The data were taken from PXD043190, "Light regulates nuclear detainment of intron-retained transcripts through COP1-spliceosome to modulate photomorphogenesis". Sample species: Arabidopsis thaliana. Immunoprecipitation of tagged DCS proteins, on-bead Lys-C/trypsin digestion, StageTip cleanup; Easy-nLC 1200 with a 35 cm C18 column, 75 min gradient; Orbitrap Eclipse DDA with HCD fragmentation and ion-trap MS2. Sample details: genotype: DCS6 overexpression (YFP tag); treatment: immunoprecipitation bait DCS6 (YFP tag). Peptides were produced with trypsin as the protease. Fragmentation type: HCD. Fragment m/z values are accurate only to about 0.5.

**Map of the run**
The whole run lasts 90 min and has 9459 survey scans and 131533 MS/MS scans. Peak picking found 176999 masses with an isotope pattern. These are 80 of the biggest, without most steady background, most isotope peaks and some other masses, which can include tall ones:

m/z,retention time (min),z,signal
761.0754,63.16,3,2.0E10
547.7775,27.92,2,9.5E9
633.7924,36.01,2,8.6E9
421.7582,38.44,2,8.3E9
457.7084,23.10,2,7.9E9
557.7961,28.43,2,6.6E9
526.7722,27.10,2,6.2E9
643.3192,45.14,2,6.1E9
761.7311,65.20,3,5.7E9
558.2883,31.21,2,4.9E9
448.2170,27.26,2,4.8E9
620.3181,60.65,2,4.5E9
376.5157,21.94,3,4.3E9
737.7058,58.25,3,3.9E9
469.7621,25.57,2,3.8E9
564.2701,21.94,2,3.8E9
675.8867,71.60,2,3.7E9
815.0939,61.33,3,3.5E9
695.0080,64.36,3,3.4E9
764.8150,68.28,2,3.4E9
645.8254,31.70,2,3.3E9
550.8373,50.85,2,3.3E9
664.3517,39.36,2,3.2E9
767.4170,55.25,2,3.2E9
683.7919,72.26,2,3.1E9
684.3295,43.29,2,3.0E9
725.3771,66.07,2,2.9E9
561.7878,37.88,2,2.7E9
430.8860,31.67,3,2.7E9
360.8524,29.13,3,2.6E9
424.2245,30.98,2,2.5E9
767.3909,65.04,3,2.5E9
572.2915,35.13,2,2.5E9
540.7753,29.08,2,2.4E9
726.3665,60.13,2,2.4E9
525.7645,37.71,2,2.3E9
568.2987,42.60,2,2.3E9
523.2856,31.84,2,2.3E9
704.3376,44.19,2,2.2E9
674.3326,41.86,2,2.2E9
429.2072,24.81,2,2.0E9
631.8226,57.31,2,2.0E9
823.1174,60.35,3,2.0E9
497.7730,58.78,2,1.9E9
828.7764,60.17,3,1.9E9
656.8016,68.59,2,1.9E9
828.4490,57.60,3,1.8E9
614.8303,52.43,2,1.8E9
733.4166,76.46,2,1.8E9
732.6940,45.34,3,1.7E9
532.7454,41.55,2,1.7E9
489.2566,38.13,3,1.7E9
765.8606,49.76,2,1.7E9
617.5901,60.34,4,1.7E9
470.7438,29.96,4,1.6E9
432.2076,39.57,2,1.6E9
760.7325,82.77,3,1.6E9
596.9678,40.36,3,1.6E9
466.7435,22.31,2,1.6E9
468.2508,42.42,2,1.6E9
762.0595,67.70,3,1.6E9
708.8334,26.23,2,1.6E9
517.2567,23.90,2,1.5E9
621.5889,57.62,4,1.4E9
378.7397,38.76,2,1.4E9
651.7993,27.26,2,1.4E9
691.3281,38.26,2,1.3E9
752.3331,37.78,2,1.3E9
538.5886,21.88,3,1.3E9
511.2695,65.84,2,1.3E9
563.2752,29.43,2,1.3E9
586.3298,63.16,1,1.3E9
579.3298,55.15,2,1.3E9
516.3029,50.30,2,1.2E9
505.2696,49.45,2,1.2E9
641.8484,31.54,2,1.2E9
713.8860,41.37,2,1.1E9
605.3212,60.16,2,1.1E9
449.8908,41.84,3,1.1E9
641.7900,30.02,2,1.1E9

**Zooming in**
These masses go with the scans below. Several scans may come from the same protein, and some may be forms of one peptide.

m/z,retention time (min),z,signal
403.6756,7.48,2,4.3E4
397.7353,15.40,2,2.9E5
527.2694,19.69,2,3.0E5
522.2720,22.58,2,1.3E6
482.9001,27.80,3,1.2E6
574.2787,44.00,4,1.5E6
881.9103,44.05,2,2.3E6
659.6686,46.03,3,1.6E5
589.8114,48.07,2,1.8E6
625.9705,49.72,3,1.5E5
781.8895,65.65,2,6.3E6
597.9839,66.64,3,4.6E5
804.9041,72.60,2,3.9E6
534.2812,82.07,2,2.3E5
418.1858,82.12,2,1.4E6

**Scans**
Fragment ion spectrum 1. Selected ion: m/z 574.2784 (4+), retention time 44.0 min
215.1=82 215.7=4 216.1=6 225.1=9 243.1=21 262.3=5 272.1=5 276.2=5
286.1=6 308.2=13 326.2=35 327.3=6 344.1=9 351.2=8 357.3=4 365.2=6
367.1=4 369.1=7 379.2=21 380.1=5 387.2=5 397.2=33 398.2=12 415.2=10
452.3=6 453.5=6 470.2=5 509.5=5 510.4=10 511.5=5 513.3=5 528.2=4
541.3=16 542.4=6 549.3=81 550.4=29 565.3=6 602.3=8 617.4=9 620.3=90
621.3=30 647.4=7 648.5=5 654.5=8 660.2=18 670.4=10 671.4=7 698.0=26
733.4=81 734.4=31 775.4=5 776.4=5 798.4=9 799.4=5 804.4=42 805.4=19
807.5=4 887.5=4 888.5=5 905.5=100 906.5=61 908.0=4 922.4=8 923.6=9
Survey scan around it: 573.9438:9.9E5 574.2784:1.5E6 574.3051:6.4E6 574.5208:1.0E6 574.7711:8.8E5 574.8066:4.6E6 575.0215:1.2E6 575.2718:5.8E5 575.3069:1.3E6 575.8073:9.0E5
Labelled peaks: none made
Match: unknown

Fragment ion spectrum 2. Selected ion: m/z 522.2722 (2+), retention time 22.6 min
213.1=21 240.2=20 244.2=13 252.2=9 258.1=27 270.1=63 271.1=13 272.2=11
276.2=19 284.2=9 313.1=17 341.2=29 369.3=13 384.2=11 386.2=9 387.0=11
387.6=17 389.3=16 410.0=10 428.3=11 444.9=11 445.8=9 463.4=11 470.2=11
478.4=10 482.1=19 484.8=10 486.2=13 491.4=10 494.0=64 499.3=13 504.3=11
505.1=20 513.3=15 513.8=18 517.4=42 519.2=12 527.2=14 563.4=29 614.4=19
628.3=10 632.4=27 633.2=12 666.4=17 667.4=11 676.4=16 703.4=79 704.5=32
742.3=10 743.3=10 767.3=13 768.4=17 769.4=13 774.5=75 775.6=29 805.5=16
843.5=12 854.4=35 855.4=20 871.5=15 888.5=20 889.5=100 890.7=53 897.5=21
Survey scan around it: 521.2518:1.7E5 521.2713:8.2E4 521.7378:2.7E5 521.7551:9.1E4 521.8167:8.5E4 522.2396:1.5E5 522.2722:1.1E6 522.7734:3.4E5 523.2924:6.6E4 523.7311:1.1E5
Labelled peaks: 276.2 (y2 +EK) | 389.3 (y3 +L) | 517.4 (y4 +K) | 632.4 (y5 +D) | 703.4 (y6 +A) | 774.5 (y7 +A) | 889.5 (y8 +D) | 494.0 (y9 2+ +P) | 270.1 (b3 +GPD) | 341.2 (b4 +A) | 527.2 (b6 +AD) | 768.4 (b8 +KL) | 897.5 (b9 +E) | 614.4 (y5-H2O) | 871.5 (y8-H2O) | 252.2 (b3-H2O) | 513.3 (precursor-H2O 2+) | 633.2 (y5 iso1) | 704.5 (y6 iso1) | 775.6 (y7 iso1) | 890.7 (y8 iso1)
Match: GPDAADKLEK (0.99)

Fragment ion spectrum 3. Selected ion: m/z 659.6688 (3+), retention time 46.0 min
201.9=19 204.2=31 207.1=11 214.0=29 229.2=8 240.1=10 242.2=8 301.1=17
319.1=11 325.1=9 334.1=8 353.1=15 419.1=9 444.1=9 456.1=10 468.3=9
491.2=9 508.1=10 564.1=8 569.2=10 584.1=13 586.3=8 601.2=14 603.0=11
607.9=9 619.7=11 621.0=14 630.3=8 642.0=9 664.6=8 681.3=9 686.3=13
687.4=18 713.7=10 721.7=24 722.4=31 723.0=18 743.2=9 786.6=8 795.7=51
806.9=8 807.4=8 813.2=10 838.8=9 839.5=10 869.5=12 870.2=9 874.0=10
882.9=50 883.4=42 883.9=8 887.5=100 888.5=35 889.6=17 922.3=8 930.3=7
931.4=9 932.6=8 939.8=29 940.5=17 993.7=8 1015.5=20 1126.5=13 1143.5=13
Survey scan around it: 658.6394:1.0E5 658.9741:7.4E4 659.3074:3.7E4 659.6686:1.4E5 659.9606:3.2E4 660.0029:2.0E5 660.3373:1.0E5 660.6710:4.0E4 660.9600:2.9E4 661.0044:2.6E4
Labelled peaks: 204.2 (y2 +GK) | 319.1 (y3 +D) | 1015.5 (y9) | 508.1 (y9 2+) | 1143.5 (y10 +Q) | 686.3 (y12 2+ +DL) | 722.4 (y13 2+ +A) | 795.7 (y14 2+ +F) | 838.8 (y15 2+ +S) | 882.9 (y16 2+ +S) | 939.8 (y17 2+ +N) | 214.0 (b2 +VN) | 301.1 (b3 +S) | 1126.5 (y10-NH3) | 786.6 (y14-H2O 2+) | 930.3 (y17-H2O 2+) | 887.5 (b16 2+ or y8)
Match: VNSSFADLQKPQTELDGK (0.99)

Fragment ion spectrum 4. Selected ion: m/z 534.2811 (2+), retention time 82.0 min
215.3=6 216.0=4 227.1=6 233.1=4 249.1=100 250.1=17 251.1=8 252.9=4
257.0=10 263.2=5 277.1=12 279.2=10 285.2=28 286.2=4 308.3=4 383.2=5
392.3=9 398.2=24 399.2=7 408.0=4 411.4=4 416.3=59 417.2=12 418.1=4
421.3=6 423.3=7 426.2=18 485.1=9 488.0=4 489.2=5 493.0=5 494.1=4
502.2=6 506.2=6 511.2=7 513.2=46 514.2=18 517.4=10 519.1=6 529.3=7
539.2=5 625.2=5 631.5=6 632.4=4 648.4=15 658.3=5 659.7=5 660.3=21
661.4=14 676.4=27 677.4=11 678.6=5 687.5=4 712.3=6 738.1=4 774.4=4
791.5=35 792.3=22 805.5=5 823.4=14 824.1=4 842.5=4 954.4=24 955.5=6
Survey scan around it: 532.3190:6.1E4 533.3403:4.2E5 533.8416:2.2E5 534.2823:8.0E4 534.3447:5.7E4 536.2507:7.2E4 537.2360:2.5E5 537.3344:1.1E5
Labelled peaks: 279.2 (y2 +FL) | 416.3 (y3 +H) | 529.3 (y4 +I) | 676.4 (y5 +F) | 791.5 (y6 +D) | 954.4 (y7 +Y) | 277.1 (b2 +LY) | 392.3 (b3 +D) | 398.2 (y3-H2O) | 249.1 (a2) | 417.2 (y3 iso1) | 677.4 (y5 iso1) | 955.5 (y7 iso1)
Match: LYDFIHFL (0.99)

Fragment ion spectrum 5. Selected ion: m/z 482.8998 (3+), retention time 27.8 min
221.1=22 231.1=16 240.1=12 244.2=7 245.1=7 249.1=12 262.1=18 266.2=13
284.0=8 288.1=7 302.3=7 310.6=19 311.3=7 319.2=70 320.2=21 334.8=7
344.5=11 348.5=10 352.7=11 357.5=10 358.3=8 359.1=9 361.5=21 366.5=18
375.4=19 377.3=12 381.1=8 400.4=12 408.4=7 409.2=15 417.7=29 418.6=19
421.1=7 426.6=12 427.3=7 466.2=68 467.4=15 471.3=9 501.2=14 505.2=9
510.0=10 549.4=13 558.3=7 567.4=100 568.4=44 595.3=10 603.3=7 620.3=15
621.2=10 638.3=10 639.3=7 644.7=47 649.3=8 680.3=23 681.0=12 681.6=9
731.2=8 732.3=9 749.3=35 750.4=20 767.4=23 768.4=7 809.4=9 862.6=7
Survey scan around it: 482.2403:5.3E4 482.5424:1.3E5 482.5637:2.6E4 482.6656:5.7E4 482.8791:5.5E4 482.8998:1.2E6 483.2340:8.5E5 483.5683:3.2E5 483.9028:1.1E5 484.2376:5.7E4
Labelled peaks: 262.1 (y2 +DK) | 319.2 (y3 +G) | 466.2 (y4 +F) | 567.4 (y5 +T) | 680.3 (y6 +I) | 809.4 (y7 +E) | 595.3 (y10 2+ +HQD) | 638.3 (b5) | 767.4 (b6 +E) | 244.2 (y2-H2O) | 245.1 (y2-NH3) | 240.1 (b2-H2O) | 505.2 (b4-H2O) | 620.3 (b5-H2O) | 749.3 (b6-H2O) | 467.4 (y4 iso1) | 568.4 (y5 iso1) | 750.4 (b6-H2O iso1) | 768.4 (b6 iso1)
Match: EKHQDEITFGDK (0.99)

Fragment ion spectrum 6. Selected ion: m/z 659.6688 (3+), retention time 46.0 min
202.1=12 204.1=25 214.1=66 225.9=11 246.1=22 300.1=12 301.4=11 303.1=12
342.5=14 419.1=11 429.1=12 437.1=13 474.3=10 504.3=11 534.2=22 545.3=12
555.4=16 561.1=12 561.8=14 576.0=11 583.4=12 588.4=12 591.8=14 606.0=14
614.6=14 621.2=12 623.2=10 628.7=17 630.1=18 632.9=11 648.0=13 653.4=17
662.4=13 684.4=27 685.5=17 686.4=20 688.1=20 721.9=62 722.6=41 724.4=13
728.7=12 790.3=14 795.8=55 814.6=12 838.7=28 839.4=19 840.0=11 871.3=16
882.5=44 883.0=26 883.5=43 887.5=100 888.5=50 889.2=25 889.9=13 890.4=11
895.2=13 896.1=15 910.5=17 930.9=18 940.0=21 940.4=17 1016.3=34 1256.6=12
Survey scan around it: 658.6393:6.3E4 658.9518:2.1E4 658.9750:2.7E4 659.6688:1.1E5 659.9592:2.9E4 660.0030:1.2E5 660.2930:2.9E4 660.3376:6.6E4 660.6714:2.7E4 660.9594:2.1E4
Same precursor as scan 3 and at about the same time. Shared peaks include that scan's b2, y2, y12 2+, y13 2+, y14 2+, y16 2+ and y17 2+.
Labelled peaks: 204.1 (y2 +GK) | 561.1 (y5 +ELD) | 662.4 (y6 +T) | 790.3 (y7 +Q) | 1256.6 (y11) | 628.7 (y11 2+) | 686.4 (y12 2+ +D) | 721.9 (y13 2+ +A) | 795.8 (y14 2+ +F) | 882.5 (y16 2+ +SS) | 940.0 (y17 2+ +N) | 214.1 (b2 +VN) | 887.5 (y8 or b16 2+)
Match: VNSSFADLQKPQTELDGK (0.99)

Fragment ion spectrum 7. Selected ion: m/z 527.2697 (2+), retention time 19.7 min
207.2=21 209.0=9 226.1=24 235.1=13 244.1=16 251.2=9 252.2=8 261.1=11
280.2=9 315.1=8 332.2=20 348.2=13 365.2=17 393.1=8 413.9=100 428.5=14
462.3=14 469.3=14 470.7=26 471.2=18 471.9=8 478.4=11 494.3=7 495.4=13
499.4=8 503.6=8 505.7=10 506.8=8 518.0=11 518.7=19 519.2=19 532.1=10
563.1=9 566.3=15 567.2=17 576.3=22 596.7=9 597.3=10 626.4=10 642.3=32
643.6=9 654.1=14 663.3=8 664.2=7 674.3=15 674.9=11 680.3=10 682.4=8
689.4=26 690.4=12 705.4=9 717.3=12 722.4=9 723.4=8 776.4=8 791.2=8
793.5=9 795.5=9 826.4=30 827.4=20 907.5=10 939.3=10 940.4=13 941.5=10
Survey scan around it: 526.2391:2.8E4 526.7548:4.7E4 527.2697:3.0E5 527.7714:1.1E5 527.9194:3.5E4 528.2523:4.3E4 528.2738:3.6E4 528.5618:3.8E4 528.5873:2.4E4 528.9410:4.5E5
Labelled peaks: 261.1 (y2 +NK) | 332.2 (y3 +A) | 576.3 (y5 +ED) | 689.4 (y6 +L) | 826.4 (y7 +H) | 413.9 (y7 2+) | 940.4 (y8 +N) | 470.7 (y8 2+) | 365.2 (b3 +INH) | 722.4 (b6 +LED) | 793.5 (b7 +A) | 907.5 (b8 +N) | 244.1 (y2-NH3) | 315.1 (y3-NH3) | 348.2 (b3-NH3) | 776.4 (b7-NH3) | 690.4 (y6 iso1) | 827.4 (y7 iso1)
Match: INHLEDANK (0.99)

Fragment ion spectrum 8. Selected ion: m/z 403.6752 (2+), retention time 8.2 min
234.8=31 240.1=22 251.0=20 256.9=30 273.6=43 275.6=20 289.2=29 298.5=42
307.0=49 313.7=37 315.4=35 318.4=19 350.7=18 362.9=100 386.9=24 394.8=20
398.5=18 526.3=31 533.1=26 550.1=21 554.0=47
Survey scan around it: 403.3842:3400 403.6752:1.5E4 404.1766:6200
Labelled peaks: none made
Match: no reliable match

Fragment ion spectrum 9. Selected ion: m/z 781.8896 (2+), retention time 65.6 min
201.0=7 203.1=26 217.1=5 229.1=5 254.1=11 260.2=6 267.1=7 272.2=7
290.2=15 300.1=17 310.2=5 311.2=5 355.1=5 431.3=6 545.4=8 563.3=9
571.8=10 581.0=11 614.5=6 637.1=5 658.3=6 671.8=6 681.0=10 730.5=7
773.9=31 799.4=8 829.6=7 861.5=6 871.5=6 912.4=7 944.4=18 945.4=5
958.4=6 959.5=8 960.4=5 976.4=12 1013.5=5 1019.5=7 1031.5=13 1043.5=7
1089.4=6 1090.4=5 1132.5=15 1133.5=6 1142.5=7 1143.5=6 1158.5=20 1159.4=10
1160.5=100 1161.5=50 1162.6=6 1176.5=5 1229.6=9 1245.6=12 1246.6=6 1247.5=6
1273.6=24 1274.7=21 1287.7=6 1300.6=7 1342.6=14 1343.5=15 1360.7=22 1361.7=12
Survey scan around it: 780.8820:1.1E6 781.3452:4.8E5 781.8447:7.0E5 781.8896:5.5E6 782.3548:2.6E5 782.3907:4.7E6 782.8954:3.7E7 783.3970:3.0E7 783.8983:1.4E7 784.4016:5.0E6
Labelled peaks: 203.1 (y2 +AL) | 290.2 (y3 +S) | 1019.5 (y9) | 1132.5 (y10 +I) | 300.1 (b3 +ALD) | 431.3 (b4 +M) | 944.4 (b8) | 1031.5 (b9 +S) | 1160.5 (b10 +E) | 581.0 (b10 2+) | 1273.6 (b11 +L) | 1360.7 (b12 +S) | 1013.5 (b9-H2O) | 1142.5 (b10-H2O) | 571.8 (b10-H2O 2+) | 1342.6 (b12-H2O) | 1343.5 (b12-NH3) | 681.0 (b12 2+ or y12-H2O 2+) | 1245.6 (y11-H2O or a11) | 773.9 (precursor-NH3 2+) | 945.4 (b8 iso1) | 1133.5 (y10 iso1) | 1161.5 (b10 iso1) | 1274.7 (b11 iso1) | 1361.7 (b12 iso1)
Match: ALDMIREDSELSAL (0.99)

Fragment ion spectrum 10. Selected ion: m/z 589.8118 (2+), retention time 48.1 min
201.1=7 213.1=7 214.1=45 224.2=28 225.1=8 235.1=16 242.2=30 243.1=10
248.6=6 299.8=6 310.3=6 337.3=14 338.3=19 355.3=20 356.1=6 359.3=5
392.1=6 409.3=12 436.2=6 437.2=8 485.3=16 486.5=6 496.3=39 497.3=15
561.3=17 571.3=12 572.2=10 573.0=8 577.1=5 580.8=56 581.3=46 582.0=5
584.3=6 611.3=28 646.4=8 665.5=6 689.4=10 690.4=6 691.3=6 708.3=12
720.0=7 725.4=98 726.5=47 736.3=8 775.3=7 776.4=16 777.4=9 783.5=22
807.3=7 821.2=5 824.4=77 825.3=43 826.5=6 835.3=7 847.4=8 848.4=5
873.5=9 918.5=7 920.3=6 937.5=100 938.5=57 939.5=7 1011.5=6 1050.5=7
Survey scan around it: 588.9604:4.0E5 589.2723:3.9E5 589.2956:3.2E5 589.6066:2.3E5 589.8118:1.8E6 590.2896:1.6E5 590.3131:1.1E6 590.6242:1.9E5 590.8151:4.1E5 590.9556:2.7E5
Labelled peaks: 409.3 (y3 +SFR) | 496.3 (y4 +S) | 611.3 (y5 +D) | 725.4 (y6 +N) | 824.4 (y7 +V) | 937.5 (y8 +L) | 1050.5 (y9 +L) | 242.2 (b2 +QL) | 355.3 (b3 +L) | 708.3 (y6-NH3) | 807.3 (y7-NH3) | 224.2 (b2-H2O) | 337.3 (b3-H2O) | 338.3 (b3-NH3) | 436.2 (b4-H2O) | 437.2 (b4-NH3) | 665.5 (b6-H2O) | 214.1 (a2) | 580.8 (precursor-H2O 2+) | 356.1 (b3 iso1) | 497.3 (y4 iso1) | 726.5 (y6 iso1) | 825.3 (y7 iso1) | 938.5 (y8 iso1)
Match: QLLVNDSSFR (0.99)

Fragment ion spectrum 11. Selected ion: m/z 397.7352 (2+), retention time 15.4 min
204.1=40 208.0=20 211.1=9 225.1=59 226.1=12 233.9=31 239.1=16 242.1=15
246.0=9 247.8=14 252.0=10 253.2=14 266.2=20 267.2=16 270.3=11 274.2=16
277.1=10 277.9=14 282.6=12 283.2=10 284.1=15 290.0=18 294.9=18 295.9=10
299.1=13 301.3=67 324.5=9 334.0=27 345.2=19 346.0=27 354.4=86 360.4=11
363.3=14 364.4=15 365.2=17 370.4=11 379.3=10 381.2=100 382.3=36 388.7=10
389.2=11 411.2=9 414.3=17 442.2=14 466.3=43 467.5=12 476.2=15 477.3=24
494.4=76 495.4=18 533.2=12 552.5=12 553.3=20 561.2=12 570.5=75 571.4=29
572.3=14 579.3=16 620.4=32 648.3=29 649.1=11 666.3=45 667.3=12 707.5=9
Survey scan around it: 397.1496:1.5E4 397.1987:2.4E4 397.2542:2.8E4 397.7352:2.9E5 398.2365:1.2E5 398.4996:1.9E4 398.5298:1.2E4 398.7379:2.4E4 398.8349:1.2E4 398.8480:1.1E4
Labelled peaks: 204.1 (y2 +GK) | 301.3 (y3 +P) | 414.3 (y4 +L) | 570.5 (y5 +R) | 707.5 (y6 +H) | 354.4 (y6 2+) | 225.1 (b2 +SH) | 381.2 (b3 +R) | 494.4 (b4 +L) | 648.3 (b6 +PG) | 283.2 (y3-H2O) | 476.2 (b4-H2O) | 477.3 (b4-NH3) | 388.7 (precursor-H2O 2+) | 382.3 (b3 iso1) | 495.4 (b4 iso1) | 571.4 (y5 iso1) | 649.1 (b6 iso1)
Match: SHRLPGK (0.99)

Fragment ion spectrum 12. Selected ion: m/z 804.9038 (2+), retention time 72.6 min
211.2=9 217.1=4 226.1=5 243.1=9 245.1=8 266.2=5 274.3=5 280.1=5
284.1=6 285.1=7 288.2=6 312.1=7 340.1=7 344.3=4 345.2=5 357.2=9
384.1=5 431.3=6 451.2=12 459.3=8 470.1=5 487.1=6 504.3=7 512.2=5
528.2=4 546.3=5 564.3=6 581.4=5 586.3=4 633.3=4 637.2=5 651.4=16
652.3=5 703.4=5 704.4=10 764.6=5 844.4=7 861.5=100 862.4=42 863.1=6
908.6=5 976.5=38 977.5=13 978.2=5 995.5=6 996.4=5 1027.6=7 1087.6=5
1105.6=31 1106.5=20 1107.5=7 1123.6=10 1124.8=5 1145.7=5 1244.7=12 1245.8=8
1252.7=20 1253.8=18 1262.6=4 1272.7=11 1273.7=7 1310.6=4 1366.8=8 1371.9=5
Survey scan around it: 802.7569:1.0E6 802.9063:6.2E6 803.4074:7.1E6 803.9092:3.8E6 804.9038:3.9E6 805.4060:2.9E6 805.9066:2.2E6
Labelled peaks: 288.2 (y2 +LR) | 451.2 (y3 +Y) | 564.3 (y4 +L) | 651.4 (y5 +S) | 764.6 (y6 +L) | 861.5 (y7 +P) | 431.3 (y7 2+) | 976.5 (y8 +D) | 1105.6 (y9 +E) | 1252.7 (y10 +F) | 1366.8 (y11 +N) | 243.1 (b3 +NAG) | 357.2 (b4 +N) | 504.3 (b5 +F) | 633.3 (b6 +E) | 546.3 (y4-H2O) | 844.4 (y7-NH3) | 1087.6 (y9-H2O) | 226.1 (b3-NH3) | 340.1 (b4-NH3) | 1027.6 (b10-H2O) | 652.3 (y5 iso1) | 862.4 (y7 iso1) | 977.5 (y8 iso1) | 1106.5 (y9 iso1) | 1253.8 (y10 iso1)
Match: NAGNFEDPLSLYLR (0.99)

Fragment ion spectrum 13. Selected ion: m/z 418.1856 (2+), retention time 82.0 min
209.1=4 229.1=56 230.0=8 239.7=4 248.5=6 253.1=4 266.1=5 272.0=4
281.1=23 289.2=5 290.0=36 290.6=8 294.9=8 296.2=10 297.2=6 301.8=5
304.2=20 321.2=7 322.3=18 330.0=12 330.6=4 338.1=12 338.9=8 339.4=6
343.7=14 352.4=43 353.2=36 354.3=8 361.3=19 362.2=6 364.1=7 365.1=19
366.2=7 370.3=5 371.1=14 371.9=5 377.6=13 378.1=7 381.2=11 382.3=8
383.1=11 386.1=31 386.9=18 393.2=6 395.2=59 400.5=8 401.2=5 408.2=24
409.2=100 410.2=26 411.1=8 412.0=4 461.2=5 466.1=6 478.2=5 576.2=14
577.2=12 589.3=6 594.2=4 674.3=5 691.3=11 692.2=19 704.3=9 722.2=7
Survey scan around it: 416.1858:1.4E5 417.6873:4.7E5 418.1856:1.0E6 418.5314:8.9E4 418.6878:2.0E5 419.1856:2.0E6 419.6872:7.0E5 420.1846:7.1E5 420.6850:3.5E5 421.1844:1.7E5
Labelled peaks: none made
Match: unidentified

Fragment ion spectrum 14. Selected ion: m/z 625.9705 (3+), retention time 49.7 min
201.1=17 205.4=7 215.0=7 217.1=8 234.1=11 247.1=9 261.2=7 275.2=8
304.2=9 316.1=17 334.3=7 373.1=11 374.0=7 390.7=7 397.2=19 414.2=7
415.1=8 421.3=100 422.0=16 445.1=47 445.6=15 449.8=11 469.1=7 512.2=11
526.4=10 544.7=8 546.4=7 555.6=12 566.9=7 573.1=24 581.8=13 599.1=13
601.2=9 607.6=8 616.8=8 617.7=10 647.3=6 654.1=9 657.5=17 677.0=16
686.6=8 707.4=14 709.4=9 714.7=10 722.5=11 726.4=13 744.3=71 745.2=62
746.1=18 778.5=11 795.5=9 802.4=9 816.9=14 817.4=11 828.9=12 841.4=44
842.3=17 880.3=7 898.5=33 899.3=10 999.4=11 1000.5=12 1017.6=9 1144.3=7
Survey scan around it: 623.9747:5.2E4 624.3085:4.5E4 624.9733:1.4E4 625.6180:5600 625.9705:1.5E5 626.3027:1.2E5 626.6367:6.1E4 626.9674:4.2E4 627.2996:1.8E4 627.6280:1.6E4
Labelled peaks: 234.1 (y2 +SK) | 445.1 (y4 +PN) | 647.3 (y6 +SD) | 744.3 (y7 +P) | 841.4 (y8 +P) | 421.3 (y8 2+) | 898.5 (y9 +G) | 449.8 (y9 2+) | 999.4 (y10 +T) | 581.8 (y11 2+ +Y) | 201.1 (b2 +LS) | 316.1 (b3 +D) | 415.1 (b4 +V) | 601.2 (b6 +EG) | 566.9 (b11 2+) | 217.1 (y2-NH3) | 880.3 (y9-H2O) | 722.5 (y14-H2O 2+) | 397.2 (b4-H2O) | 707.4 (b14-H2O 2+) | 842.3 (y8 iso1)
Match: LSDVEGLYTGPPSDPNSK (0.99)

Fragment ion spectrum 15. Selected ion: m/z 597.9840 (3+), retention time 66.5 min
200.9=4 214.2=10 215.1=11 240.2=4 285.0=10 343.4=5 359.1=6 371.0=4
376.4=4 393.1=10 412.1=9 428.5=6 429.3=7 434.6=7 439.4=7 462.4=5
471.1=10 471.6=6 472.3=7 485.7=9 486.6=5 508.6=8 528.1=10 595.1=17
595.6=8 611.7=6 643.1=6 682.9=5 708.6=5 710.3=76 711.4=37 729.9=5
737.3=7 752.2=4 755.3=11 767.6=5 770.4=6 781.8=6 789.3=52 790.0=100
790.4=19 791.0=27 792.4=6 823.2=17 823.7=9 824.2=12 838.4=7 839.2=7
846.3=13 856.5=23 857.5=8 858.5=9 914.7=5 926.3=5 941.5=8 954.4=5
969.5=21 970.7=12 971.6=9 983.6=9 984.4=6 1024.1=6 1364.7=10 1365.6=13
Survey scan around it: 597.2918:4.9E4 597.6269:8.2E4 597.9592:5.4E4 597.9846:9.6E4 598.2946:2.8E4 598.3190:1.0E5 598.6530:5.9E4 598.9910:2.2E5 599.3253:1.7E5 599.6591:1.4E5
Labelled peaks: 393.1 (y3 +FAR) | 595.1 (y5 +SD) | 710.3 (y6 +D) | 823.2 (y7 +L) | 412.1 (y7 2+) | 1364.7 (y12) | 682.9 (y12 2+) | 789.3 (y14 2+ +GR) | 846.3 (y15 2+ +I) | 215.1 (b2 +TI) | 856.5 (b8) | 969.5 (b9 +L) | 485.7 (b9 2+) | 643.1 (b12 2+ +LDS) | 838.4 (b8-H2O) | 711.4 (y6 iso1) | 857.5 (b8 iso1) | 970.7 (b9 iso1)
Match: TIGRPPFSLLDSDFAR (0.99)

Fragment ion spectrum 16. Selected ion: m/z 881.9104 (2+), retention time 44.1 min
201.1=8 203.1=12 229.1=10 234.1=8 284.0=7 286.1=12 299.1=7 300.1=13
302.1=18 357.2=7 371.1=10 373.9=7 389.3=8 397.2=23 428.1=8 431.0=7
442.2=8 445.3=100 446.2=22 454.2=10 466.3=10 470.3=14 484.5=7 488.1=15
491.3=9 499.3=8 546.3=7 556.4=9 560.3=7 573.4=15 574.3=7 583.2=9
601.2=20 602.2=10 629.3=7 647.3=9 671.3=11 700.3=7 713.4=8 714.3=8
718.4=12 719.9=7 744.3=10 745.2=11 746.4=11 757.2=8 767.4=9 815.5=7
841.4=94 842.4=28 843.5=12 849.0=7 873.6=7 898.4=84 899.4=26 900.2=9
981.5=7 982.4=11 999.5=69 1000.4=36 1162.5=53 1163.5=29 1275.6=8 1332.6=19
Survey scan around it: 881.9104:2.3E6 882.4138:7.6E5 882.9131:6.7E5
Compared with scan 14, this peptide measures about 113.08 Da lighter. Shared peaks include that scan's y2, y4, y6, y7, y8, y9 and y10. Moved by the same mass: scan 14's b3 to 203.1 (b2 here), b4 to 302.1 (b3 here), b6 to 488.1 (b5 here).
Labelled peaks: 234.1 (y2 +SK) | 445.3 (y4 +PN) | 560.3 (y5 +D) | 647.3 (y6 +S) | 744.3 (y7 +P) | 841.4 (y8 +P) | 898.4 (y9 +G) | 999.5 (y10 +T) | 1162.5 (y11 +Y) | 1275.6 (y12 +L) | 1332.6 (y13 +G) | 203.1 (b2 +SD) | 302.1 (b3 +V) | 431.0 (b4 +E) | 488.1 (b5 +G) | 601.2 (b6 +L) | 428.1 (y4-NH3) | 981.5 (y10-H2O) | 284.0 (b3-H2O) | 583.2 (b6-H2O) | 746.4 (b7-H2O) | 446.2 (y4 iso1) | 602.2 (b6 iso1) | 842.4 (y8 iso1) | 899.4 (y9 iso1) | 1000.4 (y10 iso1) | 1163.5 (y11 iso1)
Match: SDVEGLYTGPPSDPNSK (0.99)

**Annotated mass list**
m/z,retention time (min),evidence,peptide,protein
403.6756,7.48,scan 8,unlabelled,-
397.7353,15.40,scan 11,SHRLPGK,rpl23-A
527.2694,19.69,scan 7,INHLEDANK,T6K12.12
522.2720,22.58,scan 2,GPDAADKLEK,GET3B
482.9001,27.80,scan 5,EKHQDEITFGDK,P5CSA
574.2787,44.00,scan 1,unlabelled,-
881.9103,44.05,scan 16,SDVEGLYTGPPSDPNSK,P5CSA
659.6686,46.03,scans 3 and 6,VNSSFADLQKPQTELDGK,P5CSA
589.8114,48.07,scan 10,QLLVNDSSFR,P5CSA
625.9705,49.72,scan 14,LSDVEGLYTGPPSDPNSK,P5CSA
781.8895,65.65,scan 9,ALDMIREDSELSAL,GET3B
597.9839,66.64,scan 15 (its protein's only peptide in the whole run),TIGRPPFSLLDSDFAR,PUX8 (rests on one peptide)
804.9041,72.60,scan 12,NAGNFEDPLSLYLR,T6K12.12
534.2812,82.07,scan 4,LYDFIHFL,NAPRT1 (or a close relative)
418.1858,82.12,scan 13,unlabelled,-

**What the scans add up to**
- Scans 2 and 9: 2 peptides of ATPase GET3B (GET3B, A1L4Y1). These scans cover residues 285-294 and 371-384 of its 411 residues.
- Scans 3, 5, 6, 10, 14 and 16: 5 peptides of Delta-1-pyrroline-5-carboxylate synthase A (P5CSA, P54887). These scans cover residues 76-93, 120-129, 195-212 and 220-231 of its 717 residues.
- Scans 7 and 12: 2 peptides of T6K12.12 protein (T6K12.12, Q9M8Y2). These scans cover residues 190-198 and 363-376 of its 913 residues.